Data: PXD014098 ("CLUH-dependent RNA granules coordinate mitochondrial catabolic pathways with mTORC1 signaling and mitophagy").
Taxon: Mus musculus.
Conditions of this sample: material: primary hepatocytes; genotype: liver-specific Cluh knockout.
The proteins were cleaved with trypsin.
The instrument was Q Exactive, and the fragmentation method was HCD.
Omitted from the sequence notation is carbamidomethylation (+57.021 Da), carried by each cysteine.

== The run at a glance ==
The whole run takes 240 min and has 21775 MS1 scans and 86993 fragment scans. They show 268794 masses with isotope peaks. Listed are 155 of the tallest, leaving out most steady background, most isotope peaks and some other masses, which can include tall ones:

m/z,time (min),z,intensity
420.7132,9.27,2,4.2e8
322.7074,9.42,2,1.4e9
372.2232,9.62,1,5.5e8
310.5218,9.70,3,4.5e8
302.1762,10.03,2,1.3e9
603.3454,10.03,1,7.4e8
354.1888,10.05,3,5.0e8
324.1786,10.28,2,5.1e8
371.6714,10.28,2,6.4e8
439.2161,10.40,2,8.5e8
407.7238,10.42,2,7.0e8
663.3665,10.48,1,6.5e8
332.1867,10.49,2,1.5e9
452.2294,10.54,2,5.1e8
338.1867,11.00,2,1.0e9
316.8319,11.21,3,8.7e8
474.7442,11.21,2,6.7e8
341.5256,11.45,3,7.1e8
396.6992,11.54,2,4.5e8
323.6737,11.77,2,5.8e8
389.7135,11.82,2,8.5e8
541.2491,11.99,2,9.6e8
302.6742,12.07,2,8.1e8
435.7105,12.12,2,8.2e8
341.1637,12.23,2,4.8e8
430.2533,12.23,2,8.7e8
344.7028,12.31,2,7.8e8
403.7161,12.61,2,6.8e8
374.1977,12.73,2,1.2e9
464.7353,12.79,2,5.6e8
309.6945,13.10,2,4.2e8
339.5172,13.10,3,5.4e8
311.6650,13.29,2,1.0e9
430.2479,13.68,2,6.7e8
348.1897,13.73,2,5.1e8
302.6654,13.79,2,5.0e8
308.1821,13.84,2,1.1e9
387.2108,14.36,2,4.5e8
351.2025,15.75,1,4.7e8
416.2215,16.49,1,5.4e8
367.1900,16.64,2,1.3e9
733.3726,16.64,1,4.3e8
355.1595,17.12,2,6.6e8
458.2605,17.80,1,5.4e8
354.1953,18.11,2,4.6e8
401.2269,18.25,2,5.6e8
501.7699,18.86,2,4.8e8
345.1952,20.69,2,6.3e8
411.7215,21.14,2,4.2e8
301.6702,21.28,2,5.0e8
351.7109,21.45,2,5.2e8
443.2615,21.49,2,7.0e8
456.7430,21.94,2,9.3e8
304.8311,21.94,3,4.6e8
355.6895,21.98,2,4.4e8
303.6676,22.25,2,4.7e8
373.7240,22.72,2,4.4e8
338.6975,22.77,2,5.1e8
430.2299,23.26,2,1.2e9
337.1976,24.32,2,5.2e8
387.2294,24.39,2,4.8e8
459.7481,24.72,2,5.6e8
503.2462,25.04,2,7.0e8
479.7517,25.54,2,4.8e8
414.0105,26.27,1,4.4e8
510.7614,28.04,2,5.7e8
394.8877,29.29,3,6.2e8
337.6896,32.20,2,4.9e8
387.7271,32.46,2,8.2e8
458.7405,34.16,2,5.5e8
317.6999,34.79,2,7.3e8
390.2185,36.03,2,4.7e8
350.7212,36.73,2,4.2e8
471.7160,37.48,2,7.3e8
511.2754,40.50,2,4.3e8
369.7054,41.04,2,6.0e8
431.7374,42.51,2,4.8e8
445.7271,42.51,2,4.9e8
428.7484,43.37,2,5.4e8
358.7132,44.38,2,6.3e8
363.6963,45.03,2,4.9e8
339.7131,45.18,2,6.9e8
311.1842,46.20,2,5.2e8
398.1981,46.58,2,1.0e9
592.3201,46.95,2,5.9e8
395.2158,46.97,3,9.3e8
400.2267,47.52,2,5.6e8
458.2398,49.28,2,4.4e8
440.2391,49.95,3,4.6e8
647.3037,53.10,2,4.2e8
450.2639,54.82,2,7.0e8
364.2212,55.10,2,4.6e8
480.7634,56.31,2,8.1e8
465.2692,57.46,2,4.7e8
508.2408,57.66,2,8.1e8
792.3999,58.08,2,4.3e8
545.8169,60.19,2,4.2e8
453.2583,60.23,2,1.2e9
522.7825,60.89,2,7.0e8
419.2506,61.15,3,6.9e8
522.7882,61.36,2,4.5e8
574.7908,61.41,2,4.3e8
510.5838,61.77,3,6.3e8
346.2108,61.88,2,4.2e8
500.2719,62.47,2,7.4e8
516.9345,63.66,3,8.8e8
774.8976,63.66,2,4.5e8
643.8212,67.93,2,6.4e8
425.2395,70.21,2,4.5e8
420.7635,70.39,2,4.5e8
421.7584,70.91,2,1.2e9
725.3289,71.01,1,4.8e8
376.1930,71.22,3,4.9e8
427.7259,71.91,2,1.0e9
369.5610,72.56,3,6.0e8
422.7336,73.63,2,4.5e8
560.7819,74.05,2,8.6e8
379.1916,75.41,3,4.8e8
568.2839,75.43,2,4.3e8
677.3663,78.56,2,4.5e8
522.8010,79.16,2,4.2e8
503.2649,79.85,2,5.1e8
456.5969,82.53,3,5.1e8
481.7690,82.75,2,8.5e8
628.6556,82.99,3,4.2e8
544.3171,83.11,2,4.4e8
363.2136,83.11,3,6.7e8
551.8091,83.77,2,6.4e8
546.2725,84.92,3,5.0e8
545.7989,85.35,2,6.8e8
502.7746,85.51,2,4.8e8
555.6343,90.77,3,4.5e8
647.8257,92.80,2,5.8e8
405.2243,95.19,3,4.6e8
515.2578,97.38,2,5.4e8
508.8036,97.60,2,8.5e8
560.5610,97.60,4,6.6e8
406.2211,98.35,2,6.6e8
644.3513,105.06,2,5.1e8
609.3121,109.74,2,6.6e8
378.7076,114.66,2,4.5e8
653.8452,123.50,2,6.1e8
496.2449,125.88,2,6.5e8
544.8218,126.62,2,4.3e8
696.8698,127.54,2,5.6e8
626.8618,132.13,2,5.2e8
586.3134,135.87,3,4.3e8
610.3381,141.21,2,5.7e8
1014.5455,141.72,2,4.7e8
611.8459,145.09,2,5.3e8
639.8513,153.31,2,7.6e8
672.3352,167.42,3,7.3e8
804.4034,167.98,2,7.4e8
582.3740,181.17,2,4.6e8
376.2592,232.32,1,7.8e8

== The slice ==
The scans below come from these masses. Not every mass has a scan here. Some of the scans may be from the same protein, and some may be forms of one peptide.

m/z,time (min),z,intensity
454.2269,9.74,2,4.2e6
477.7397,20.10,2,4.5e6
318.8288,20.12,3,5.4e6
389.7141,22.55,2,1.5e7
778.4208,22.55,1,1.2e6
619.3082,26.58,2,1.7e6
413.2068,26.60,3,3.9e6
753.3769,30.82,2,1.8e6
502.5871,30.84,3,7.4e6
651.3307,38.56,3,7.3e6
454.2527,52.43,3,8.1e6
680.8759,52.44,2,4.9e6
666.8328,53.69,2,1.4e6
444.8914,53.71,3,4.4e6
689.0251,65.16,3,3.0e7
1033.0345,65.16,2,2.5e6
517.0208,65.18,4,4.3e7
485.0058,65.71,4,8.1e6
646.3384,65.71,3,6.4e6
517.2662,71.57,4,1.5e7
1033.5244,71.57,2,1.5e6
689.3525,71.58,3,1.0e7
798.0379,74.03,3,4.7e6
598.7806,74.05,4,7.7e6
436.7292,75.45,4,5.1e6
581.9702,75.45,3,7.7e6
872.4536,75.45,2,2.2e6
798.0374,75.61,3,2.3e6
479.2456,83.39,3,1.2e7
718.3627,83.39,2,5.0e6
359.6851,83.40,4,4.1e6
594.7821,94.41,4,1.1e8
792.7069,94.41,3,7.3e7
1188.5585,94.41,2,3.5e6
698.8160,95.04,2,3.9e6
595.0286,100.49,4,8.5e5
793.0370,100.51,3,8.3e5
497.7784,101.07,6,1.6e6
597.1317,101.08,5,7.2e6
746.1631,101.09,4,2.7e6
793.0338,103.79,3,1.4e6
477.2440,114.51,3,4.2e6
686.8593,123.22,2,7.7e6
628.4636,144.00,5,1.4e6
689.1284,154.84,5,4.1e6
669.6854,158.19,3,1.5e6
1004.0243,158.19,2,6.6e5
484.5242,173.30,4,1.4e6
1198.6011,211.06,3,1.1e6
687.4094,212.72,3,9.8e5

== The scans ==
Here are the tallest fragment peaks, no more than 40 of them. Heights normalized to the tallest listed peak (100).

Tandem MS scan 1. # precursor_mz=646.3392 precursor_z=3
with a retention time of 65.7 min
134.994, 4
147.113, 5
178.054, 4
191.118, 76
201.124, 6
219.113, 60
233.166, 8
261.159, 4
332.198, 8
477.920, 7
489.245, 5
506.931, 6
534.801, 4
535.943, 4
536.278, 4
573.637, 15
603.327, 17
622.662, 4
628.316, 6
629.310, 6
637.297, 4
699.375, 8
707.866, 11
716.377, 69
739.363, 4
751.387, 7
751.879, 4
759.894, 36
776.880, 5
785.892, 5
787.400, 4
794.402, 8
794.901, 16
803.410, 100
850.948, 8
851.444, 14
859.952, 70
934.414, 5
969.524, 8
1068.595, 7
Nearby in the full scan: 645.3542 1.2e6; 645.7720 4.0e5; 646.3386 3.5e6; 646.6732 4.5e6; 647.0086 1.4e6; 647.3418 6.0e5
Peaks accounted for: 147.113 is y1 +K | 489.245 is y5 | 699.375 is y7 +PI | 969.524 is y9 +NR | 1068.595 is y10 +V | 534.801 is y10++ | 603.327 is y11++ +H | 716.377 is y13++ +PE | 759.894 is y14++ +S | 803.410 is y15++ +S | 535.943 is y15+++ | 859.952 is y16++ +L | 573.637 is y16+++ | 622.662 is y17+++ +F | 219.113 is b2 +AF | 332.198 is b3 +L | 707.866 is y13-NH3++ | 751.387 is y14-NH3++ | 794.402 is y15-H2O++ | 794.901 is y15-NH3++ | 850.948 is y16-H2O++ | 851.444 is y16-NH3++ | 191.118 is a2 | 201.124 is internal LS | 233.166 is internal FL-CO | 261.159 is internal FL | 536.278 is y15+++ isotope
Match: AFLSSPEHVNRPINGNGK (high, 99%)
From: Glutathione S-transferase P 1 (Gstp1, P19157) (or a close relative)

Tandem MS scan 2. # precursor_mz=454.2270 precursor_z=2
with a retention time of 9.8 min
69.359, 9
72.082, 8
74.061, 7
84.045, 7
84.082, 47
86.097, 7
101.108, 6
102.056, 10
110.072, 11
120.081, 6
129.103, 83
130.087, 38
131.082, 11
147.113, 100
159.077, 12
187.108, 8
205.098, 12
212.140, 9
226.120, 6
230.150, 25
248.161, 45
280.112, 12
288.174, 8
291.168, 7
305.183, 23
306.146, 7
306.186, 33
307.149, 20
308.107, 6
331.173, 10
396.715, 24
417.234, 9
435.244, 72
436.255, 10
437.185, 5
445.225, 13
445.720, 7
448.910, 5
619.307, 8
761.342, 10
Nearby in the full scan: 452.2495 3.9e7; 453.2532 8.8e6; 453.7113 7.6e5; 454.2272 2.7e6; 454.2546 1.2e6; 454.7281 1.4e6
Peaks accounted for: 147.113 is y1 +K | 396.715 is y7++ | 761.342 is b7 | 129.103 is y1-H2O | 130.087 is y1-NH3 | 445.225 is precursor-H2O++ | 445.720 is precursor-NH3++ | 84.082 is K-NH3 immonium | 86.097 is L/I immonium | 101.108 is K immonium
Match: DRLSSSDK (fairly high, 90%)
From: A-kinase anchor protein 1, mitochondrial (Akap1, O08715)

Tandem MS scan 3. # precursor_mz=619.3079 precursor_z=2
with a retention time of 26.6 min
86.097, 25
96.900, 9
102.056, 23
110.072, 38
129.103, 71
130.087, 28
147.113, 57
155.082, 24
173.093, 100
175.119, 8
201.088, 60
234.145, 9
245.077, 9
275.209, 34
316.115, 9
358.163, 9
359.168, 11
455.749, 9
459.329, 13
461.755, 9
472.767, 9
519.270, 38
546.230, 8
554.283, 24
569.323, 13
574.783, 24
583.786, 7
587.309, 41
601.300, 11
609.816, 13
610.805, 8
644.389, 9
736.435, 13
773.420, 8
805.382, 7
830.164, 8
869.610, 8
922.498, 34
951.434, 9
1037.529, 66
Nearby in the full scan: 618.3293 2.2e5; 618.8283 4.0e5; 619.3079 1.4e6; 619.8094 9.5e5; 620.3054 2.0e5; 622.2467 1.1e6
Peaks accounted for: 147.113 is y1 +K | 275.209 is y2 +K | 459.329 is y4 +AI | 736.435 is y6 +NY | 922.498 is y8 +GE | 461.755 is y8++ | 1037.529 is y9 +D | 519.270 is y9++ | 583.786 is y10++ +E | 201.088 is b2 +AE | 316.115 is b3 +D | 129.103 is y1-H2O | 130.087 is y1-NH3 | 574.783 is y10-H2O++ | 173.093 is a2 | 245.077 is internal ED | 86.097 is L/I immonium | 102.056 is E immonium
Match: AEDGENYAIKK (high, 99%)
From: Tubulin-specific chaperone A (Tbca, P48428)

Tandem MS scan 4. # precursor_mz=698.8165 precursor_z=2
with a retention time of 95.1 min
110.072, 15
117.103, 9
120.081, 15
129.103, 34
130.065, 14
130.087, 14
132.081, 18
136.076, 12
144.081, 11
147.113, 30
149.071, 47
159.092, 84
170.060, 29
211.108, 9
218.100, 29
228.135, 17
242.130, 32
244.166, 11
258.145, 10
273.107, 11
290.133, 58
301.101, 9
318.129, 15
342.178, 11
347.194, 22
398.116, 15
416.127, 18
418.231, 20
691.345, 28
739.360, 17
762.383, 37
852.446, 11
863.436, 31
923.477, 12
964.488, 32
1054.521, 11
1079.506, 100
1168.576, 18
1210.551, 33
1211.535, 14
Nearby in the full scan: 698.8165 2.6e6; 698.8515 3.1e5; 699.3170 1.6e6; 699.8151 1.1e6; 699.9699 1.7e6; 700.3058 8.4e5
Peaks accounted for: 147.113 is y1 +K | 347.194 is y3 +AE | 418.231 is y4 +A | 691.345 is y6 +CL | 762.383 is y7 +A | 863.436 is y8 +T | 964.488 is y9 +T | 1079.506 is y10 +D | 1210.551 is y11 +M | 318.129 is b2 +WM | 129.103 is y1-H2O | 130.087 is y1-NH3 | 258.145 is y2-H2O | 290.133 is a2 | 159.092 is W immonium
Match: WMDTTACLAAEK (high, 99%)
From: Acetyl-coenzyme A thioesterase (Acot12, Q9DBK0)

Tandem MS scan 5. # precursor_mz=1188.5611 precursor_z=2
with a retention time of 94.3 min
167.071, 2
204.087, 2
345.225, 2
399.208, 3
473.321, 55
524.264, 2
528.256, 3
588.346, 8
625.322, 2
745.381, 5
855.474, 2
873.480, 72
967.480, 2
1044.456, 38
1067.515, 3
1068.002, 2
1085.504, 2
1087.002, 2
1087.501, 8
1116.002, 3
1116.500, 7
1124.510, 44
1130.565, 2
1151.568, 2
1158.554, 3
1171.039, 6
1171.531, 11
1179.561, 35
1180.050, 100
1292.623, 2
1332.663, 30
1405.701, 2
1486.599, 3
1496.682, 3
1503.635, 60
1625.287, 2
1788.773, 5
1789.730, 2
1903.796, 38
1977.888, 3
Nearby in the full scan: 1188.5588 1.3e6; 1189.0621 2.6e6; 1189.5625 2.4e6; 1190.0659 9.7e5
Peaks accounted for: 473.321 is y4 | 588.346 is y5 +D | 873.480 is y8 +GVE | 1332.663 is y12 | 1977.888 is y18 | 1067.515 is y19++ +R | 399.208 is b3 +NQR | 528.256 is b4 +E | 1044.456 is b9 | 1503.635 is b13 | 1788.773 is b16 +GVE | 1903.796 is b17 +D | 1087.002 is b19++ +LR | 855.474 is y8-H2O | 1486.599 is b13-NH3 | 1179.561 is precursor-H2O++ | 1180.050 is precursor-NH3++
Match: NQREAAQMDMVNDGVEDLRGK (fairly high, 90%)
From: Glutathione S-transferase P 1 (Gstp1, P19157)

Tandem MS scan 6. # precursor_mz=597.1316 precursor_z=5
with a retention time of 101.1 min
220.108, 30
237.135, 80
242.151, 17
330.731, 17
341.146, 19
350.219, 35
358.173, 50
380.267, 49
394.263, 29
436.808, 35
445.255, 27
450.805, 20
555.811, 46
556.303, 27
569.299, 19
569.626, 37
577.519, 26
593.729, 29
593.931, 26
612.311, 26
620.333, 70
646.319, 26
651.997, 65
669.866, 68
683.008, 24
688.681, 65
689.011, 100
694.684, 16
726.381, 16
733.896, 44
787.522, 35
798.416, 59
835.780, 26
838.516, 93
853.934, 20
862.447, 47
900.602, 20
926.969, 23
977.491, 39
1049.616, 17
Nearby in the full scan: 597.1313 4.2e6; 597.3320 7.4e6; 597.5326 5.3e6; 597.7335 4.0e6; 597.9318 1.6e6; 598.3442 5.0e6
Peaks accounted for: 555.811 is y9++ | 620.333 is y10++ +E | 669.866 is y11++ +V | 733.896 is y12++ +Q | 798.416 is y13++ +E | 862.447 is y14++ +Q | 926.969 is y15++ +E | 977.491 is y16++ +T | 651.997 is y16+++ | 694.684 is y17+++ +Q | 237.135 is b2 +VH | 350.219 is b3 +L | 787.522 is b7 | 394.263 is b7++ | 900.602 is b8 +L | 450.805 is b8++ | 853.934 is y14-NH3++ | 593.729 is precursor-NH3^5 | 242.151 is internal LQ | 593.931 is precursor-NH3^5 isotope
Match: VHLKPVLLQTEQEQVEHNLASERRK (high, 99%)
From: Acetyl-coenzyme A thioesterase (Acot12, Q9DBK0)

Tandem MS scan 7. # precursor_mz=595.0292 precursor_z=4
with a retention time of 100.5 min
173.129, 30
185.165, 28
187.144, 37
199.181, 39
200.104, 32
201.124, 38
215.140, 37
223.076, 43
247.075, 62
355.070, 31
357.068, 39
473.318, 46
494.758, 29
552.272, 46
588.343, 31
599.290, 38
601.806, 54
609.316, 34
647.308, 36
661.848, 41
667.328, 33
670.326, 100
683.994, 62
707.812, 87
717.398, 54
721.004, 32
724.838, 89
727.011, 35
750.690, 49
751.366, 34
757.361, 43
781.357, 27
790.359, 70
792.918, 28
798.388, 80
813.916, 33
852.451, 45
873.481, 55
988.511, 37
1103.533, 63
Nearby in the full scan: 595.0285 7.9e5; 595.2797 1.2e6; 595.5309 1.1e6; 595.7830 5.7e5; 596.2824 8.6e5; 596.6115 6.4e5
Relative to scan 5, this peptide measures about 0.98 Da heavier. The peaks in common include scan 5's y4, y5 and y8.
Peaks accounted for: 473.318 is y4 | 588.343 is y5 +D | 717.398 is y6 +E | 873.481 is y8 +GV | 988.511 is y9 +D | 494.758 is y9++ | 1103.533 is y10 +N(+0.98) | 552.272 is y10++ | 601.806 is y11++ +V | 667.328 is y12++ +M | 724.838 is y13++ +D | 790.359 is y14++ +M | 599.290 is b5 | 670.326 is b6 +A | 798.388 is b7 +Q | 781.357 is b7-NH3 | 200.104 is internal AQ | 247.075 is internal MD
Match: NQREAAQMDMVN(+0.98)DGVEDLRGK (high, 99%)
From: Glutathione S-transferase P 1 (Gstp1, P19157)

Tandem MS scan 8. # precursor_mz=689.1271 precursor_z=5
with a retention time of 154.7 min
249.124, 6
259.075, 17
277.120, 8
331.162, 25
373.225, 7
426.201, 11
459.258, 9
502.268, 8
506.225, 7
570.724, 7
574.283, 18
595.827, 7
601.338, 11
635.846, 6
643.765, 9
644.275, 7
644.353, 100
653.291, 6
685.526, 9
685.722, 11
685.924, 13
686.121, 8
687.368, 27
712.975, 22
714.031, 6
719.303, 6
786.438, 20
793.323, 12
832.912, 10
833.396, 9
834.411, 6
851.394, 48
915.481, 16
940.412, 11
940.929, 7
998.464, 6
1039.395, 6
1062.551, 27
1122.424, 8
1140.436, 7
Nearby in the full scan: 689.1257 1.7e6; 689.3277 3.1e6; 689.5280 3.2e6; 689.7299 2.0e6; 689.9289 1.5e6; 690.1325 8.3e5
Peaks accounted for: none made
Match: no confident match

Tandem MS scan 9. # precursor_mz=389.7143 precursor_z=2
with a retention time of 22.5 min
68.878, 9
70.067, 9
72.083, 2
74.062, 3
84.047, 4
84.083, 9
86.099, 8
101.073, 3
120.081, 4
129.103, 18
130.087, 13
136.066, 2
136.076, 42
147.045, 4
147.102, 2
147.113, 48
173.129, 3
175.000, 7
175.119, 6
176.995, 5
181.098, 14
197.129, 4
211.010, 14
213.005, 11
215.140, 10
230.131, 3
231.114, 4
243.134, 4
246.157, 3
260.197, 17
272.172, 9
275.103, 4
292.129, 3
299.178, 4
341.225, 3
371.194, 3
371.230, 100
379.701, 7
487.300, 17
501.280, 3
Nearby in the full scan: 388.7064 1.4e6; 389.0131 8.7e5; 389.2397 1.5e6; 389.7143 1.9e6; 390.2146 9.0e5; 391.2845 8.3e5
Peaks accounted for: 175.119 is y1 +R | 246.157 is y2 +A | 487.300 is y5 +GAI | 292.129 is b2 +YQ | 275.103 is b2-NH3 | 86.099 is L/I immonium | 136.076 is Y immonium
Match: YQGAIAR (fairly high, 90%)
From: Acetyl-coenzyme A thioesterase (Acot12, Q9DBK0)

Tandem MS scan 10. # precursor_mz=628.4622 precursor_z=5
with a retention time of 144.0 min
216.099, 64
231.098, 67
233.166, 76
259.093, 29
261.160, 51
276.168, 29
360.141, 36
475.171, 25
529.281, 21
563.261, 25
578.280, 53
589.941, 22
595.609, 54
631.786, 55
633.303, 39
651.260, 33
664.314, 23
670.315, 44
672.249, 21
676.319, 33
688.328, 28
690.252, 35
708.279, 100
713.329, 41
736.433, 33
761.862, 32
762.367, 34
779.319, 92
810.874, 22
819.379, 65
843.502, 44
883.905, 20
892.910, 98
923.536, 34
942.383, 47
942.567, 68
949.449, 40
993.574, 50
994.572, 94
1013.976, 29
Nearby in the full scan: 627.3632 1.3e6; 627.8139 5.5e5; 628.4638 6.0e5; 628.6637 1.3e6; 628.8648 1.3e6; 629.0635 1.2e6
Peaks accounted for: none made
Match: no confident match

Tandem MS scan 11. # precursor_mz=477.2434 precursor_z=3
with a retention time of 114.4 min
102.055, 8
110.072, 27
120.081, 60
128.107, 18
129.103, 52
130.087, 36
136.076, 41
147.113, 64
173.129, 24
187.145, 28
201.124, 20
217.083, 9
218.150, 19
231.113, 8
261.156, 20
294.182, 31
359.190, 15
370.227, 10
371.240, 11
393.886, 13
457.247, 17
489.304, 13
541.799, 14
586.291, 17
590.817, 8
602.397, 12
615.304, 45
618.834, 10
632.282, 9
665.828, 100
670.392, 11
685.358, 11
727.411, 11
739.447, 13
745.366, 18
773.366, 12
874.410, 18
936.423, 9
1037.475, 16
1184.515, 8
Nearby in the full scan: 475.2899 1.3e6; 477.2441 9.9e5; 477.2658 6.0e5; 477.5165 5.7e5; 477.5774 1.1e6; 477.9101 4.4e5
Peaks accounted for: 147.113 is y1 +K | 294.182 is y2 +F | 457.247 is y3 +Y | 586.291 is y4 +E | 685.358 is y5 +V | 615.304 is y9++ | 665.828 is y10++ +T | 201.124 is b2 +VT | 632.282 is b5 +CRD | 745.366 is b6 +L | 129.103 is y1-H2O | 130.087 is y1-NH3 | 173.129 is a2 | 102.055 is E immonium | 120.081 is F immonium | 136.076 is Y immonium
Match: VTCRDLVEYFK (high, 99%)
From: Atlastin-2 (Atl2, Q6PA06)
Probable second peptide in the scan: TLRLADGPDEVHLSAIAK/4 at m/z 477.27, with 218.150 is y2 | 371.240 is b3 | 489.304 is y5 | 670.392 is b6 | 727.411 is b7 | 739.447 is y7

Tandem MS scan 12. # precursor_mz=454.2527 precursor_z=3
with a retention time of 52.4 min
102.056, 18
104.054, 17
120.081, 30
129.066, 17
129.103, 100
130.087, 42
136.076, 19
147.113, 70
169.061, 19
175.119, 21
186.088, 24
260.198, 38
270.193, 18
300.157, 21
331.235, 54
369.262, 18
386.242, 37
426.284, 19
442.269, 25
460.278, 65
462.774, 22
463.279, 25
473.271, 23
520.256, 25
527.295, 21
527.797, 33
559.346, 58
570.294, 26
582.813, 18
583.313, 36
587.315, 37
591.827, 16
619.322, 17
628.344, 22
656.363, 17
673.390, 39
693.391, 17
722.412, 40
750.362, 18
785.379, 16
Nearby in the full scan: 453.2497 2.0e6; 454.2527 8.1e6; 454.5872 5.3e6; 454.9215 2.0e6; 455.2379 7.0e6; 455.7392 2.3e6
Peaks accounted for: 147.113 is y1 +K | 260.198 is y2 +L | 331.235 is y3 +A | 460.278 is y4 +E | 559.346 is y5 +V | 673.390 is y6 +N | 386.242 is b4 | 473.271 is b5 +S | 587.315 is b6 +N | 129.103 is y1-H2O | 130.087 is y1-NH3 | 442.269 is y4-H2O | 656.363 is y6-NH3 | 570.294 is b6-NH3 | 785.379 is b8-NH3 | 300.157 is internal VEA | 102.056 is E immonium
Match: KGSLSNTNVEALK (high, 99%)
From: Acetyl-coenzyme A thioesterase (Acot12, Q9DBK0)

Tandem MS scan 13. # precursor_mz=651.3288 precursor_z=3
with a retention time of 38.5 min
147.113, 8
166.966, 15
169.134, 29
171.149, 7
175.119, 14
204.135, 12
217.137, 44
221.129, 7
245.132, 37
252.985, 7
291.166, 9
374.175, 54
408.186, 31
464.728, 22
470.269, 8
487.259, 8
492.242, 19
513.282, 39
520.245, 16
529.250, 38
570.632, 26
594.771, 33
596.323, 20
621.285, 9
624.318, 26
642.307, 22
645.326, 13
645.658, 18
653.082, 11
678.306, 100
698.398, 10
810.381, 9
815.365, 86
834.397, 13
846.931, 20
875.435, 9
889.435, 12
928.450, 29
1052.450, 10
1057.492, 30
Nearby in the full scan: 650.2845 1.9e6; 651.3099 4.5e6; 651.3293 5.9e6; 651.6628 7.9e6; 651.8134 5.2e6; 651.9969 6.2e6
Peaks accounted for: 175.119 is y1 +R | 698.398 is y6 | 570.632 is y15+++ | 889.435 is b16++ | 846.931 is y15-NH3++ | 645.326 is precursor-H2O+++ | 645.658 is precursor-NH3+++
Match: (+42.01)-AEGDEAARRQQPQQGLR (low, 60%); or something unlisted (low, 40%)
From: Atlastin-2 (Atl2, Q6PA06), if the peptide is right

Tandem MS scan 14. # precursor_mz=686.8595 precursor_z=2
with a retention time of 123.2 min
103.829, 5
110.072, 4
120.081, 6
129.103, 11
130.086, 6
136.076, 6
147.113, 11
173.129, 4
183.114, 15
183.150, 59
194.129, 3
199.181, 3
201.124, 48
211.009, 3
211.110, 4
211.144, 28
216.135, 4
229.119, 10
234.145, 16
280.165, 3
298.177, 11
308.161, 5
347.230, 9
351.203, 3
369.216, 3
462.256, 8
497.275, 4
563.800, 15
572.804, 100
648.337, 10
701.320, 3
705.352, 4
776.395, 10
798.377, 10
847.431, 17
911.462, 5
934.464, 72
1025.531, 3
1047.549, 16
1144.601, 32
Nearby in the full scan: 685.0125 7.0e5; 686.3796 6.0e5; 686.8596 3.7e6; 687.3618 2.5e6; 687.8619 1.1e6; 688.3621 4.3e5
Peaks accounted for: 147.113 is y1 +K | 234.145 is y2 +S | 347.230 is y3 +I | 462.256 is y4 +D | 648.337 is y5 +W | 776.395 is y6 +Q | 847.431 is y7 +A | 934.464 is y8 +S | 1047.549 is y9 +L | 1144.601 is y10 +P | 572.804 is y10++ | 229.119 is b2 +EV | 911.462 is b8 | 129.103 is y1-H2O | 130.086 is y1-NH3 | 216.135 is y2-H2O | 563.800 is y10-H2O++ | 211.110 is b2-H2O | 308.161 is b3-H2O | 201.124 is a2 | 298.177 is a3 | 183.150 is internal PL-CO | 211.144 is internal PL | 369.216 is internal PLSA | 497.275 is internal PLSAQ
Match: EVPLSAQWDISK (high, 99%)
From: Acetyl-coenzyme A thioesterase (Acot12, Q9DBK0)

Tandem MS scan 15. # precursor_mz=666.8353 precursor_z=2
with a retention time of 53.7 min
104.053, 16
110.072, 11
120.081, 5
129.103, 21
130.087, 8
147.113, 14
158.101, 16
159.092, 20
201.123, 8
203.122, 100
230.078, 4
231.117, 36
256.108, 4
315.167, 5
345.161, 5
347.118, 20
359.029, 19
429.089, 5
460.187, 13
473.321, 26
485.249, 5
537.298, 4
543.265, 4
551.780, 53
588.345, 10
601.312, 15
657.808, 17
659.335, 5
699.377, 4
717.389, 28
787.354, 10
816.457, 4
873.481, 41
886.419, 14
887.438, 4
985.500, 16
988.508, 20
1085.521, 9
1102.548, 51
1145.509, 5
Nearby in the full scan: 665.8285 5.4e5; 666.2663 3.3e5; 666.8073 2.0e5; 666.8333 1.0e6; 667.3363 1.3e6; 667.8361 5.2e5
Against scan 5, the neutral mass is about 1043.45 Da lighter. The peaks in common include scan 5's y4, y5 and y8. Shifted by that mass: that scan's b13 to 460.187 (b4 here).
Peaks accounted for: 147.113 is y1 +K | 473.321 is y4 +LRG | 588.345 is y5 +D | 717.389 is y6 +E | 816.457 is y7 +V | 873.481 is y8 +G | 988.508 is y9 +D | 1102.548 is y10 +N | 551.780 is y10++ | 601.312 is y11++ +V | 231.117 is b2 +MV | 345.161 is b3 +N | 460.187 is b4 +D | 129.103 is y1-H2O | 130.087 is y1-NH3 | 699.377 is y6-H2O | 1085.521 is y10-NH3 | 543.265 is y10-NH3++ | 203.122 is a2 | 230.078 is internal ND | 104.053 is M immonium
Match: MVNDGVEDLRGK (high, 99%)
From: Glutathione S-transferase P 1 (Gstp1, P19157) (or a close relative)

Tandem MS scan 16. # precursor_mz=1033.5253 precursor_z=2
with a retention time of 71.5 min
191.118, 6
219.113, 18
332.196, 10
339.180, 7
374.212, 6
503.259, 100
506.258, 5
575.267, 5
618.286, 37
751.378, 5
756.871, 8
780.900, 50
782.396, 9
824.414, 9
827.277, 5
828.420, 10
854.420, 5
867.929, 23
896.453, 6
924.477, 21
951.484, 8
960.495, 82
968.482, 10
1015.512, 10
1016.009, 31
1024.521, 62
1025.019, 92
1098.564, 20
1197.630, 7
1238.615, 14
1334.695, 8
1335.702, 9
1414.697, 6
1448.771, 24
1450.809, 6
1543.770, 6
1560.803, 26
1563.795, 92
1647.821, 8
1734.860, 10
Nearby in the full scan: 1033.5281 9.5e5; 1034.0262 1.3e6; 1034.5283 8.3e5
Against scan 1, this peptide measures about 129.04 Da heavier. Shared peaks include that scan's b2 and b3. Moved by the same mass, divided by the ion's charge: that scan's y5 to 618.286 (y6 here), y7 to 828.420 (y8 here), y9 to 1098.564 (y10 here), y10 to 1197.630 (y11 here), y13++ to 780.900 (y14++ here).
Peaks accounted for: 503.259 is y5 | 618.286 is y6 +N(+0.98) | 828.420 is y8 +PI | 1098.564 is y10 +NR | 1197.630 is y11 +V | 1334.695 is y12 +H | 1560.803 is y14 +PE | 780.900 is y14++ | 1647.821 is y15 +S | 824.414 is y15++ | 924.477 is y17++ +LS | 219.113 is b2 +AF | 332.196 is b3 +L | 506.258 is b5 +SS | 968.482 is b9 | 1238.615 is b11 +NR | 1335.702 is b12 +P | 1448.771 is b13 +I | 1563.795 is b14 +N(+0.98) | 782.396 is b14++ | 1734.860 is b16 +GN | 867.929 is b16++ | 896.453 is b17++ +G | 960.495 is b18++ +K | 1543.770 is y14-NH3 | 951.484 is b18-H2O++ | 191.118 is a2 | 1024.521 is precursor-H2O++ | 1025.019 is precursor-NH3++
Match: AFLSSPEHVNRPIN(+0.98)GNGKQ (high, 99%)
From: Glutathione S-transferase P 1 (Gstp1, P19157) (or a close relative)

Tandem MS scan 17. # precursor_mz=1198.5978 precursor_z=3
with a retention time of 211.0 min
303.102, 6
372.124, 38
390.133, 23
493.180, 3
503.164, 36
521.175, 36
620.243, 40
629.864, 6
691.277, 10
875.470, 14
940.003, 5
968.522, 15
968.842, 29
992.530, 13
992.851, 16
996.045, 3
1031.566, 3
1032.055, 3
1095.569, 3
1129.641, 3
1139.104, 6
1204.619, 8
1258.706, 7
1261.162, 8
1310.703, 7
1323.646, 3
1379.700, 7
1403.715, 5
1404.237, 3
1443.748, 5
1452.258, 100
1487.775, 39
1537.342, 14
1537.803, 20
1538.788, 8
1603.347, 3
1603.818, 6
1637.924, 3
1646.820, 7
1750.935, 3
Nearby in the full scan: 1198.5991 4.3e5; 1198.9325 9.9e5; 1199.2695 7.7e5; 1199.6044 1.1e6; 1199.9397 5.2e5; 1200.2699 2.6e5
Peaks accounted for: 1258.706 is y12 | 629.864 is y12++ | 875.470 is y17++ | 996.045 is y19++ +IQ | 1031.566 is y20++ +A | 1095.569 is y21++ +Q | 1139.104 is y22++ +S | 1204.619 is y23++ +M | 1261.162 is y24++ +L | 1310.703 is y25++ +V | 1403.715 is y27++ +GE | 1452.258 is y28++ +P | 1487.775 is y29++ +A | 303.102 is b2 +(+42.01)-ME | 390.133 is b3 +S | 521.175 is b4 +M | 620.243 is b5 +V | 691.277 is b6 +A | 1443.748 is y28-NH3++ | 372.124 is b3-H2O | 503.164 is b4-H2O | 493.180 is a4
Match: (+42.01)-MESMVAPGEVLMSQAIQPAHADSRGELSAGQLLK (fairly high, 90%)
From: Acetyl-coenzyme A thioesterase (Acot12, Q9DBK0)

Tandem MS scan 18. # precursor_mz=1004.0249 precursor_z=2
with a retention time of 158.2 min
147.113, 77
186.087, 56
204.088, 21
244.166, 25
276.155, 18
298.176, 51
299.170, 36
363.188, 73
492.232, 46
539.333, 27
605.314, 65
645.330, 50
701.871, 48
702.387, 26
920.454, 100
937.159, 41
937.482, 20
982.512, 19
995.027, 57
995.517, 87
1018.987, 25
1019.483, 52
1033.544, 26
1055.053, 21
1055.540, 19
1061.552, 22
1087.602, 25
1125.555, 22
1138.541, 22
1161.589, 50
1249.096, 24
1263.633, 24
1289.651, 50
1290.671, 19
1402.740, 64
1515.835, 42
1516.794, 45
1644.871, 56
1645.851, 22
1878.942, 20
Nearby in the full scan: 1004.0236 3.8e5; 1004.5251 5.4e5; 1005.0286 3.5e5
Peaks accounted for: 147.113 is y1 +K | 276.155 is y2 +E | 363.188 is y3 +S | 492.232 is y4 +E | 605.314 is y5 +L | 1087.602 is y9 | 920.454 is b8 | 1033.544 is b9 +L | 1161.589 is b10 +Q | 1289.651 is b11 +Q | 645.330 is b11++ | 1402.740 is b12 +I | 701.871 is b12++ | 1515.835 is b13 +L | 1644.871 is b14 +E | 995.027 is precursor-H2O++ | 995.517 is precursor-NH3++
Match: RLEAAYTDLQQILESEK (high, 99%)
From: Tubulin-specific chaperone A (Tbca, P48428)

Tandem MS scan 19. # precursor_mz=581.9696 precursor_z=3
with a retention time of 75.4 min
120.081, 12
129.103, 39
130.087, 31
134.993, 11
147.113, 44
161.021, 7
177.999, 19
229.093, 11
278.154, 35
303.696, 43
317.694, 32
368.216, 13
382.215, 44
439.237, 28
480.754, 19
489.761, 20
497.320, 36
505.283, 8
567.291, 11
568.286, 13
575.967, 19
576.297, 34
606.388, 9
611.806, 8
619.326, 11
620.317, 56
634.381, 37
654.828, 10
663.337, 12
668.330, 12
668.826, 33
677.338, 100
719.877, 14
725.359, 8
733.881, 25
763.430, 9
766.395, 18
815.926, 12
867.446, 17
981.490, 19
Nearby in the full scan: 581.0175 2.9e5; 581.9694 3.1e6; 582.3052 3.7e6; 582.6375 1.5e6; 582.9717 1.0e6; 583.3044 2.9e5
Peaks accounted for: 147.113 is y1 +K | 278.154 is y2 +M | 505.283 is y4 +NI | 619.326 is y5 +N | 766.395 is y6 +F | 867.446 is y7 +T | 981.490 is y8 +N | 497.320 is b4 | 634.381 is b5 +H | 317.694 is b5++ | 763.430 is b6 +E | 382.215 is b6++ | 439.237 is b7++ +N | 489.761 is b8++ +T | 620.317 is b10++ +FN | 677.338 is b11++ +N | 733.881 is b12++ +I | 129.103 is y1-H2O | 130.087 is y1-NH3 | 120.081 is b2-NH3++ | 480.754 is b8-H2O++ | 611.806 is b10-NH3++ | 668.330 is b11-H2O++ | 668.826 is b11-NH3++ | 725.359 is b12-NH3++ | 606.388 is a5 | 575.967 is precursor-H2O+++ | 576.297 is precursor-NH3+++ | 229.093 is internal NN
Match: VRLQHENTFNNIMK (high, 99%)
From: Acetyl-coenzyme A thioesterase (Acot12, Q9DBK0)

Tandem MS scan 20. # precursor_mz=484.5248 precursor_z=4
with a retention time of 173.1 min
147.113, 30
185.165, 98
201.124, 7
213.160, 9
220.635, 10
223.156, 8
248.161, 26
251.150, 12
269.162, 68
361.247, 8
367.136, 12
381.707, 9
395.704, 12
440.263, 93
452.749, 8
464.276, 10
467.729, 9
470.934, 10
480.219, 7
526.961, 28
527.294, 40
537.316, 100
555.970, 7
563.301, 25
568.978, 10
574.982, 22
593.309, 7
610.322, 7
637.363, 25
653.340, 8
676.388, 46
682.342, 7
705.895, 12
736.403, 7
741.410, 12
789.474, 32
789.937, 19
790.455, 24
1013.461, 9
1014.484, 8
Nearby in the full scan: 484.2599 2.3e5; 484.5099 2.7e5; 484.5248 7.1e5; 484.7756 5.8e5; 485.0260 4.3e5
Peaks accounted for: 147.113 is y1 +K | 248.161 is y2 +T | 361.247 is y3 +L | 563.301 is y5 +SD | 676.388 is y6 +L | 789.474 is y7 +L | 637.363 is y11++ | 705.895 is y12++ +H | 470.934 is y12+++ | 741.410 is y13++ +A | 789.937 is y14++ +P | 526.961 is y14+++ | 555.970 is y15+++ +S | 574.982 is y16+++ +G | 213.160 is b2 +LV | 185.165 is a2 | 201.124 is internal LS | 223.156 is internal HI-CO | 251.150 is internal HI | 653.340 is internal PAHIAY | 527.294 is y14+++ isotope
Match: LVGSPAHIAYHLLSDLTK (high, 99%)
From: Acetyl-coenzyme A thioesterase (Acot12, Q9DBK0)
Probable second peptide in the scan: DNHLLGTFDLTGIPPAPR/4 at m/z 484.26, with 367.136 is b3 | 440.263 is y4 | 480.219 is b4 | 537.316 is y5 | 593.309 is b5

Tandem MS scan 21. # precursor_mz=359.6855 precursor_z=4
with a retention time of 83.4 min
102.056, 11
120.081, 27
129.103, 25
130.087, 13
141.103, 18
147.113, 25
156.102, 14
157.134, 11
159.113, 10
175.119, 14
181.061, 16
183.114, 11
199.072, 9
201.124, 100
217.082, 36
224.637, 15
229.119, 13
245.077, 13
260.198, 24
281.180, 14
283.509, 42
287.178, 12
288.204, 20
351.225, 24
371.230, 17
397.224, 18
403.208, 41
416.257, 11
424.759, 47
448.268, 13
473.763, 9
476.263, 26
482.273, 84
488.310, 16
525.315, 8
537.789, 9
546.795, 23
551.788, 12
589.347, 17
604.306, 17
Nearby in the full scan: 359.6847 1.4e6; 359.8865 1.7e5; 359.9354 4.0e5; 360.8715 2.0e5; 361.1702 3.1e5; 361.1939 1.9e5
Peaks accounted for: 175.119 is y1 +R | 288.204 is y2 +L | 287.178 is y4++ +RE | 351.225 is y5++ +K | 424.759 is y6++ +F | 283.509 is y6+++ | 482.273 is y7++ +D | 546.795 is y8++ +E | 604.306 is y9++ +D | 403.208 is y9+++ | 229.119 is b2 +DI | 473.763 is y7-NH3++ | 537.789 is y8-H2O++ | 201.124 is a2 | 217.082 is internal DE-CO | 245.077 is internal DE | 102.056 is E immonium | 120.081 is F immonium
Match: DIDEDFKRELR (high, 99%)
From: Atlastin-2 (Atl2, Q6PA06)

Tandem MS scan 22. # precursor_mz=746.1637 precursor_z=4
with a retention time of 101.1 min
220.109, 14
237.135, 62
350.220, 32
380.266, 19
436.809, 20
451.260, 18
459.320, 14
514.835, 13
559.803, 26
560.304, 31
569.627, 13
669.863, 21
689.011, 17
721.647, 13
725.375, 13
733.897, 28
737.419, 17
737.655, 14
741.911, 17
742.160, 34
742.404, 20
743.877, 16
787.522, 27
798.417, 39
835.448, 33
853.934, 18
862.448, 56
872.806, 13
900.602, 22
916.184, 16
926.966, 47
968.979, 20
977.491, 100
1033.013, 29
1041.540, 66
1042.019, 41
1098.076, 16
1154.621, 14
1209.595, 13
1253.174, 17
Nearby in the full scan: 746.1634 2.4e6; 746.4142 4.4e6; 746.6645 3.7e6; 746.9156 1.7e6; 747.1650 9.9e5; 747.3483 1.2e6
The same neutral mass as scan 6, in a different charge state and at about the same time. Shared peaks include scan 6's b7, b8, y11++, y12++, y13++, y14++, y15++ and y16++.
Peaks accounted for: 459.320 is y3 +RRK | 669.863 is y11++ | 733.897 is y12++ +Q | 798.417 is y13++ +E | 862.448 is y14++ +Q | 926.966 is y15++ +E | 977.491 is y16++ +T | 1098.076 is y18++ +LQ | 1154.621 is y19++ +L | 835.448 is y21+++ +PV | 237.135 is b2 +VH | 350.220 is b3 +L | 787.522 is b7 | 900.602 is b8 +L | 514.835 is b9++ +Q | 725.375 is y12-NH3++ | 853.934 is y14-NH3++ | 968.979 is y16-NH3++ | 1033.013 is y17-NH3++ | 1253.174 is b22-H2O++ | 741.911 is precursor-NH3++++ | 742.160 is precursor-NH3++++ isotope | 742.404 is precursor-NH3++++ 2nd isotope
Match: VHLKPVLLQTEQEQVEHNLASERRK (high, 99%)
From: Acetyl-coenzyme A thioesterase (Acot12, Q9DBK0)

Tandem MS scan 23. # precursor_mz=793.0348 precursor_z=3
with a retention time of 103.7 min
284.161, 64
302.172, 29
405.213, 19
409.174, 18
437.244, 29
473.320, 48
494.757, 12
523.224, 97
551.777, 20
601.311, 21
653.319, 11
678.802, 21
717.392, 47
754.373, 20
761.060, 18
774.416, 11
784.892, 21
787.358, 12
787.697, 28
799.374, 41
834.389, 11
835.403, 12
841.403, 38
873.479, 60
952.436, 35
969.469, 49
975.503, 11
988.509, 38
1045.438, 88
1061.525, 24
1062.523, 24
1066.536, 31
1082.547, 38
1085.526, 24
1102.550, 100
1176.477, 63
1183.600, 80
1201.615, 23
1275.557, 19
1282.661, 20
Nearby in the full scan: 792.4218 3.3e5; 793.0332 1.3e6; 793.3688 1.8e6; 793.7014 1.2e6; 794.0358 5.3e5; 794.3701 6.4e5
Peaks accounted for: 473.320 is y4 | 717.392 is y6 +ED | 873.479 is y8 +GV | 437.244 is y8++ | 988.509 is y9 +D | 494.757 is y9++ | 1102.550 is y10 +N | 551.777 is y10++ | 1201.615 is y11 +V | 601.311 is y11++ | 799.374 is b7 | 1045.438 is b9 +MD | 523.224 is b9++ | 1176.477 is b10 +M | 1275.557 is b11 +V | 1085.526 is y10-NH3 | 1183.600 is y11-H2O | 787.358 is precursor-NH3+++ | 787.697 is precursor-NH3+++ isotope
Match: NQREAAQ(+0.98)MDMVNDGVEDLRGK (very low, 30%); or N(+0.98)QREAAQMDMVNDGVEDLRGK (very low, 30%); or NQ(+0.98)REAAQMDMVNDGVEDLRGK (very low, 30%)
The fragments leave the site open.
From: Glutathione S-transferase P 1 (Gstp1, P19157)

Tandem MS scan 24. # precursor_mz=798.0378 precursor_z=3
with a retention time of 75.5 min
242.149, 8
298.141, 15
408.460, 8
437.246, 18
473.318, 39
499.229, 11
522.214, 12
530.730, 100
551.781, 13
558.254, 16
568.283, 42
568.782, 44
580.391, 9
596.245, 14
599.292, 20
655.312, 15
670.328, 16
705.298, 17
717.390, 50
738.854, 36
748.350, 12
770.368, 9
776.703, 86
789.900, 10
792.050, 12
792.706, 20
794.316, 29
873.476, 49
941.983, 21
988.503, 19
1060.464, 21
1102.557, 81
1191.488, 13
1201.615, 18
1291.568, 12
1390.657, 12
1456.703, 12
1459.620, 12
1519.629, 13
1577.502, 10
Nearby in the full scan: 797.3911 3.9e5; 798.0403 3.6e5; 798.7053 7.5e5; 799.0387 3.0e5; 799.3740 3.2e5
Against scan 5, this peptide measures about 15.98 Da heavier. Recurring here: that scan's y4 and y8. Moved by the same mass: that scan's b13 to 1519.629.
Peaks accounted for: 473.318 is y4 | 717.390 is y6 +ED | 873.476 is y8 +GV | 437.246 is y8++ | 988.503 is y9 +D | 1102.557 is y10 +N | 551.781 is y10++ | 1201.615 is y11 +V | 599.292 is b5 | 670.328 is b6 +A | 1060.464 is b9 +QM(+15.99)D | 530.730 is b9++ | 1191.488 is b10 +M | 596.245 is b10++ | 1519.629 is b13 +VND | 522.214 is b9-NH3++ | 776.703 is precursor-CH4SO+++
Match: NQREAAQM(+15.99)DMVNDGVEDLRGK (fairly high, 90%)
From: Glutathione S-transferase P 1 (Gstp1, P19157)

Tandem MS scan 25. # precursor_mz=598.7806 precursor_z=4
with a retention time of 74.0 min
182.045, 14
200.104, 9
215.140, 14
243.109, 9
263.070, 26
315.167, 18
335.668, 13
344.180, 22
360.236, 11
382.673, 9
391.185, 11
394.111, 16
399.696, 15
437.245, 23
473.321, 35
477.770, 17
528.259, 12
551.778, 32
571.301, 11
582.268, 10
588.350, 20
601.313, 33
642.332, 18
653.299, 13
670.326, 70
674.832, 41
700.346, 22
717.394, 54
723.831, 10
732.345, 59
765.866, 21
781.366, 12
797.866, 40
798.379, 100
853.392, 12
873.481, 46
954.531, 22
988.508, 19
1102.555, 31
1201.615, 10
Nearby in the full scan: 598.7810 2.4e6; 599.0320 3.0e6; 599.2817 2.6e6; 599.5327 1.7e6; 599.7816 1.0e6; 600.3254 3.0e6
The same neutral mass as scan 24, in a different charge state, but 2 min earlier. A modification may sit on another residue here, which would move the fragments between the two sites. The peaks in common include scan 24's y4, y6, y8, y8++, y9, y10, y10++ and y11.
Peaks accounted for: 360.236 is y3 +RGK | 473.321 is y4 +L | 588.350 is y5 +D | 717.394 is y6 +E | 873.481 is y8 +GV | 437.245 is y8++ | 988.508 is y9 +D | 1102.555 is y10 +N | 551.778 is y10++ | 1201.615 is y11 +V | 601.313 is y11++ | 674.832 is y12++ +M(+15.99) | 732.345 is y13++ +D | 797.866 is y14++ +M | 243.109 is b2 +NQ | 528.259 is b4 +RE | 670.326 is b6 +AA | 335.668 is b6++ | 399.696 is b7++ +Q | 700.346 is y13-CH4SO++ | 723.831 is y13-NH3++ | 765.866 is y14-CH4SO++ | 582.268 is b5-NH3 | 653.299 is b6-NH3 | 781.366 is b7-NH3 | 391.185 is b7-NH3++ | 642.332 is a6 | 200.104 is internal AQ | 263.070 is internal DM(+15.99) | 394.111 is internal MDM(+15.99)
Match: NQREAAQMDM(+15.99)VNDGVEDLRGK (high, 99%)
From: Glutathione S-transferase P 1 (Gstp1, P19157)

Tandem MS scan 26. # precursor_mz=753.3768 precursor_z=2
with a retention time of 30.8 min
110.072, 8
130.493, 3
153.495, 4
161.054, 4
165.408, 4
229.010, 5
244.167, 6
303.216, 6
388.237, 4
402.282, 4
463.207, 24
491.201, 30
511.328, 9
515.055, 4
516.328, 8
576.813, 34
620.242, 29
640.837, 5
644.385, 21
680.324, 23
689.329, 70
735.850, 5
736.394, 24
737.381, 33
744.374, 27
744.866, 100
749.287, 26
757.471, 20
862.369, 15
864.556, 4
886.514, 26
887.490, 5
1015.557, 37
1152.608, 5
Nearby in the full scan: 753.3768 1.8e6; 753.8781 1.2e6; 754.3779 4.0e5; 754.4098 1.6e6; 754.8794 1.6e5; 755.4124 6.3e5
Peaks accounted for: 303.216 is y2 +RK | 402.282 is y3 +V | 516.328 is y4 +N | 644.385 is y5 +Q | 757.471 is y6 +L | 886.514 is y7 +E | 1015.557 is y8 +E | 1152.608 is y9 +H | 576.813 is y9++ | 640.837 is y10++ +Q | 491.201 is b4 | 620.242 is b5 +E | 749.287 is b6 +E | 862.369 is b7 +L | 680.324 is b11++ | 463.207 is a4 | 744.374 is precursor-H2O++ | 744.866 is precursor-NH3++ | 110.072 is H immonium
Match: (-17.03)-QNQHEELQNVRK (high, 99%)
From: Atlastin-2 (Atl2, Q6PA06)

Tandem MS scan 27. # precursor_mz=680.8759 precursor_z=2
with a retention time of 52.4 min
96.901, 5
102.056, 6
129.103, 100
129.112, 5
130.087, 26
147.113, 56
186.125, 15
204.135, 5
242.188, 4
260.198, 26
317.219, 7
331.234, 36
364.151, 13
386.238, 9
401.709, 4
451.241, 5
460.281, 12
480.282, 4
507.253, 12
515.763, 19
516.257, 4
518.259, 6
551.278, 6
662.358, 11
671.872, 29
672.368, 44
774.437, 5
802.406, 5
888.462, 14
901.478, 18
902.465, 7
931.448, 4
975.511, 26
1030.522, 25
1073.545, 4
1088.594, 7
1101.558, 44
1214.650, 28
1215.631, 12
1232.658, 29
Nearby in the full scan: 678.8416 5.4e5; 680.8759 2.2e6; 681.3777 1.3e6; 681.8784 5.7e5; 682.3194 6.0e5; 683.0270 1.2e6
Same neutral mass as scan 12, in a different charge state and at about the same time. The peaks in common include scan 12's b4, y1, y2, y3 and y4.
Peaks accounted for: 147.113 is y1 +K | 260.198 is y2 +L | 331.234 is y3 +A | 460.281 is y4 +E | 774.437 is y7 +TNV | 975.511 is y9 +SN | 1088.594 is y10 +L | 1232.658 is y12 +GS | 186.125 is b2 +KG | 386.238 is b4 +SL | 802.406 is b8 | 401.709 is b8++ | 901.478 is b9 +V | 451.241 is b9++ | 1030.522 is b10 +E | 515.763 is b10++ | 1101.558 is b11 +A | 551.278 is b11++ | 1214.650 is b12 +L | 129.103 is y1-H2O | 130.087 is y1-NH3 | 242.188 is y2-H2O | 1215.631 is y12-NH3 | 507.253 is b10-NH3++ | 671.872 is precursor-H2O++ | 672.368 is precursor-NH3++ | 102.056 is E immonium
Match: KGSLSNTNVEALK (high, 99%)
From: Acetyl-coenzyme A thioesterase (Acot12, Q9DBK0)

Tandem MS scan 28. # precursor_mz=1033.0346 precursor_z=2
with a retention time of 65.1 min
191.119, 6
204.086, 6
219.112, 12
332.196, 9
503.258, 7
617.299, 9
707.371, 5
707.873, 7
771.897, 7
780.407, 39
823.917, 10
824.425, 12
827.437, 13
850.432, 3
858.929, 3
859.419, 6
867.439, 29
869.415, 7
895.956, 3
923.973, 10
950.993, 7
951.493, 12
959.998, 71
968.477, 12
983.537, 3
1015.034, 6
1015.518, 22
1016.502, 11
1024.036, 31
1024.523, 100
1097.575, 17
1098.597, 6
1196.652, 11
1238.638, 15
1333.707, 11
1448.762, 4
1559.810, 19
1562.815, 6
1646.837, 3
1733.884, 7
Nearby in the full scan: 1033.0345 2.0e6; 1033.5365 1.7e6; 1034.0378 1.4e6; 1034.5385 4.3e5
Compared with scan 16, the neutral mass is about 0.98 Da lighter. Recurring here: that scan's b2, b3, b9, b11, b13 and y5. Moved by the same mass, divided by the ion's charge: scan 16's b14 to 1562.815, b16 to 1733.884, b16++ to 867.439, b17++ to 895.956, b18++ to 959.998.
Peaks accounted for: 503.258 is y5 | 617.299 is y6 +N | 827.437 is y8 +PI | 983.537 is y9 +R | 1097.575 is y10 +N | 1196.652 is y11 +V | 1333.707 is y12 +H | 1559.810 is y14 +PE | 780.407 is y14++ | 1646.837 is y15 +S | 823.917 is y15++ | 923.973 is y17++ +LS | 219.112 is b2 +AF | 332.196 is b3 +L | 869.415 is b8 | 968.477 is b9 +V | 1238.638 is b11 +NR | 1448.762 is b13 +PI | 1562.815 is b14 +N | 1733.884 is b16 +GN | 867.439 is b16++ | 895.956 is b17++ +G | 959.998 is b18++ +K | 771.897 is y14-NH3++ | 858.929 is b16-NH3++ | 950.993 is b18-H2O++ | 951.493 is b18-NH3++ | 191.119 is a2 | 1024.036 is precursor-H2O++ | 1024.523 is precursor-NH3++ | 824.425 is y15++ isotope
Match: AFLSSPEHVNRPINGNGKQ (high, 99%)
From: Glutathione S-transferase P 1 (Gstp1, P19157) (or a close relative)

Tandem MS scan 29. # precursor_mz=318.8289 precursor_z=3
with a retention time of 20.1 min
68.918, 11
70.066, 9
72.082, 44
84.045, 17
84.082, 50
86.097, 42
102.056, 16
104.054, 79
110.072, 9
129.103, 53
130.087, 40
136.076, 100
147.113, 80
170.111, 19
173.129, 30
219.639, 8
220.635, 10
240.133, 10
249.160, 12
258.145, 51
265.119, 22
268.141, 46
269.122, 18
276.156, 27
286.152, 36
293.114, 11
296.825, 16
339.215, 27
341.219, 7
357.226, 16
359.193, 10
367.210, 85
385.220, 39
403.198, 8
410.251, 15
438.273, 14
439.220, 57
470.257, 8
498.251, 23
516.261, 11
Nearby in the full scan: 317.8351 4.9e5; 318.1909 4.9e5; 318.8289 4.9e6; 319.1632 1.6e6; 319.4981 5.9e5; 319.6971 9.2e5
Peaks accounted for: 147.113 is y1 +K | 276.156 is y2 +E | 439.220 is y3 +Y | 286.152 is b2 +ER | 385.220 is b3 +V | 516.261 is b4 +M | 129.103 is y1-H2O | 130.087 is y1-NH3 | 258.145 is y2-H2O | 268.141 is b2-H2O | 269.122 is b2-NH3 | 367.210 is b3-H2O | 498.251 is b4-H2O | 102.056 is a1 | 357.226 is a3 | 265.119 is internal YE-CO | 293.114 is internal YE | 72.082 is V immonium | 84.045 is E-H2O immonium | 84.082 is K-NH3 immonium | 104.054 is M immonium | 136.076 is Y immonium
Match: ERVMYEK (high, 99%)
From: Tubulin-specific chaperone A (Tbca, P48428)

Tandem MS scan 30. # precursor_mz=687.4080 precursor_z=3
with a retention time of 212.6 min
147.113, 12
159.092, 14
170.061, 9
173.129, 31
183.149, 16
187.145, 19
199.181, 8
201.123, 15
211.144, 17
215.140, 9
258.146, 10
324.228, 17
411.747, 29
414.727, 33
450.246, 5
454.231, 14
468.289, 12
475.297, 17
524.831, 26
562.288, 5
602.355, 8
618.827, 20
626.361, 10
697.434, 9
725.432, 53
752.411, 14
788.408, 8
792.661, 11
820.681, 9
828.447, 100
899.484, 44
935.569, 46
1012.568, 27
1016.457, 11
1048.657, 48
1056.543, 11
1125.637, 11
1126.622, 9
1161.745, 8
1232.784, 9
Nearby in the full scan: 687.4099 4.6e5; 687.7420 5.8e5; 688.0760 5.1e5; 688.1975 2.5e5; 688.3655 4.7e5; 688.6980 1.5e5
Peaks accounted for: 147.113 is y1 +K | 602.355 is y5 | 828.447 is y7 +PE | 414.727 is y7++ | 899.484 is y8 +A | 450.246 is y8++ | 1012.568 is y9 +L | 626.361 is b5 | 725.432 is b6 +V | 411.747 is b7++ +P | 935.569 is b8 +L | 468.289 is b8++ | 1048.657 is b9 +L | 524.831 is b9++ | 1161.745 is b10 +L | 1232.784 is b11 +A | 258.146 is y2-H2O | 215.140 is a2 | 697.434 is a6 | 183.149 is internal PL-CO | 211.144 is internal PL | 324.228 is internal PLL | 454.231 is internal PENL
Match: ELRNLVPLLLAPENLVEK (high, 99%)
From: Atlastin-2 (Atl2, Q6PA06)

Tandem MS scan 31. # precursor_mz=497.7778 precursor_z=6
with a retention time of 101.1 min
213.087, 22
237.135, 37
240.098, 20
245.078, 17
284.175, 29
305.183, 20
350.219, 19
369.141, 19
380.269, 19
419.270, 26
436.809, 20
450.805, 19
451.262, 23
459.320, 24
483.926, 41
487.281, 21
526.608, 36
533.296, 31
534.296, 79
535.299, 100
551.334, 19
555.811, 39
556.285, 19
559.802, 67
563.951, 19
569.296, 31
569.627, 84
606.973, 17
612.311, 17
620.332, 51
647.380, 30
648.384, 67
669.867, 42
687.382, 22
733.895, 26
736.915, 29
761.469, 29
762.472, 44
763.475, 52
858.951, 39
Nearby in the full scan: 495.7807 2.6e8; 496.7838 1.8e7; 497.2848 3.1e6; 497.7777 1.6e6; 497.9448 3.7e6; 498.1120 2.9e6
Same neutral mass as scan 6, at another charge and at about the same time. Recurring here: scan 6's b2, b3, b8++, y9++, y10++, y11++ and y12++.
Peaks accounted for: 459.320 is y3 +RRK | 487.281 is y8++ | 555.811 is y9++ +H | 620.332 is y10++ +E | 669.867 is y11++ +V | 733.895 is y12++ +Q | 237.135 is b2 +VH | 350.219 is b3 +L | 450.805 is b8++
Match: VHLKPVLLQTEQEQVEHNLASERRK (fairly high, 90%)
From: Acetyl-coenzyme A thioesterase (Acot12, Q9DBK0)

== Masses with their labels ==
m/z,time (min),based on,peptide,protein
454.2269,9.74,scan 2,DRLSSSDK,Akap1
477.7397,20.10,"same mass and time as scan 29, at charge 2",ERVMYEK,Tbca
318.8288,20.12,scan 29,ERVMYEK,Tbca
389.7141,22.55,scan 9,YQGAIAR,Acot12
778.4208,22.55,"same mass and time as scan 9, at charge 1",YQGAIAR,Acot12
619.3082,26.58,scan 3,AEDGENYAIKK,Tbca
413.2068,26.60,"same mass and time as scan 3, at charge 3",AEDGENYAIKK,Tbca
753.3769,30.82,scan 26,(-17.03)-QNQHEELQNVRK,Atl2
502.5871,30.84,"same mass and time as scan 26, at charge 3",(-17.03)-QNQHEELQNVRK,Atl2
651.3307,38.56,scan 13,(+42.01)-AEGDEAARRQQPQQGLR (uncertain),"Atl2, if the peptide is right"
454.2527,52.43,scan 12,KGSLSNTNVEALK,Acot12
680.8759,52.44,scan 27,KGSLSNTNVEALK,Acot12
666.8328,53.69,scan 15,MVNDGVEDLRGK,Gstp1 (or a close relative)
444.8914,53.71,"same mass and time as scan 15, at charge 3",MVNDGVEDLRGK,Gstp1 (or a close relative)
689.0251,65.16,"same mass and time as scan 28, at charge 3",AFLSSPEHVNRPINGNGKQ,Gstp1 (or a close relative)
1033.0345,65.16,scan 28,AFLSSPEHVNRPINGNGKQ,Gstp1 (or a close relative)
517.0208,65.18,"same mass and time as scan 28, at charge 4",AFLSSPEHVNRPINGNGKQ,Gstp1 (or a close relative)
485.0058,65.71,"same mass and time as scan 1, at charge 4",AFLSSPEHVNRPINGNGK,Gstp1 (or a close relative)
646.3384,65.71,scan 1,AFLSSPEHVNRPINGNGK,Gstp1 (or a close relative)
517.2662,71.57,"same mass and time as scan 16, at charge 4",AFLSSPEHVNRPIN(+0.98)GNGKQ,Gstp1 (or a close relative)
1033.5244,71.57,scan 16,AFLSSPEHVNRPIN(+0.98)GNGKQ,Gstp1 (or a close relative)
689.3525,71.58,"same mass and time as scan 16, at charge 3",AFLSSPEHVNRPIN(+0.98)GNGKQ,Gstp1 (or a close relative)
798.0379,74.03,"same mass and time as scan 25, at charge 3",NQREAAQMDM(+15.99)VNDGVEDLRGK,Gstp1
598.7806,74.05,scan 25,NQREAAQMDM(+15.99)VNDGVEDLRGK,Gstp1
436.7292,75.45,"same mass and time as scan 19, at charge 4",VRLQHENTFNNIMK,Acot12
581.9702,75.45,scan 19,VRLQHENTFNNIMK,Acot12
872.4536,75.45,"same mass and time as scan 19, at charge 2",VRLQHENTFNNIMK,Acot12
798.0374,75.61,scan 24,NQREAAQM(+15.99)DMVNDGVEDLRGK,Gstp1
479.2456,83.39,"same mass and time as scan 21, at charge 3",DIDEDFKRELR,Atl2
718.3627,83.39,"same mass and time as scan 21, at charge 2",DIDEDFKRELR,Atl2
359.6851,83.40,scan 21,DIDEDFKRELR,Atl2
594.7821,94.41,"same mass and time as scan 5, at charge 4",NQREAAQMDMVNDGVEDLRGK,Gstp1
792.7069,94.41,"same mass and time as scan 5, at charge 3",NQREAAQMDMVNDGVEDLRGK,Gstp1
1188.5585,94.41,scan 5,NQREAAQMDMVNDGVEDLRGK,Gstp1
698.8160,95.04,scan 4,WMDTTACLAAEK,Acot12
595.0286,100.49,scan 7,NQREAAQMDMVN(+0.98)DGVEDLRGK,Gstp1
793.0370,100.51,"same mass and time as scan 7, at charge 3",NQREAAQMDMVN(+0.98)DGVEDLRGK,Gstp1
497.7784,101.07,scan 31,VHLKPVLLQTEQEQVEHNLASERRK,Acot12
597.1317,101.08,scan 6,VHLKPVLLQTEQEQVEHNLASERRK,Acot12
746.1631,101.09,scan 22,VHLKPVLLQTEQEQVEHNLASERRK,Acot12
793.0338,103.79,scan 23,NQREAAQ(+0.98)MDMVNDGVEDLRGK (site uncertain),Gstp1
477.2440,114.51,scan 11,VTCRDLVEYFK,Atl2
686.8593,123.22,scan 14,EVPLSAQWDISK,Acot12
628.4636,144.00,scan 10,unknown,-
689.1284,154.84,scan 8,unknown,-
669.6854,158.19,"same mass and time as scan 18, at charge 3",RLEAAYTDLQQILESEK,Tbca
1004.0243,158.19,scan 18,RLEAAYTDLQQILESEK,Tbca
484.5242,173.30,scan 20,LVGSPAHIAYHLLSDLTK,Acot12
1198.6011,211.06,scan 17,(+42.01)-MESMVAPGEVLMSQAIQPAHADSRGELSAGQLLK,Acot12
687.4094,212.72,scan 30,ELRNLVPLLLAPENLVEK,Atl2

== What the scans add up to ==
- Scans 1, 5, 7, 15, 16, 23, 24, 25 and 28: 4 peptides of Glutathione S-transferase P 1 (Gstp1, P19157). These scans cover residues 83-103 and 192-210 of its 210 residues. 3 of the peptides could also come from a close relative.
- Scans 3, 18 and 29: 3 peptides of Tubulin-specific chaperone A (Tbca, P48428). These scans cover residues 22-28, 42-52 and 70-86 of its 108 residues.
- Scans 4, 6, 9, 12, 14, 17, 19, 20, 22, 27 and 31: 8 peptides of Acetyl-coenzyme A thioesterase (Acot12, Q9DBK0). These scans cover residues 1-46, 122-160, 315-321, 337-361 and 396-413 of its 556 residues.
- Scans 11, 21, 26 and 30: 4 peptides of Atlastin-2 (Atl2, Q6PA06). These scans cover residues 271-282, 315-340 and 347-357 of its 583 residues. Scan 13 may belong here too.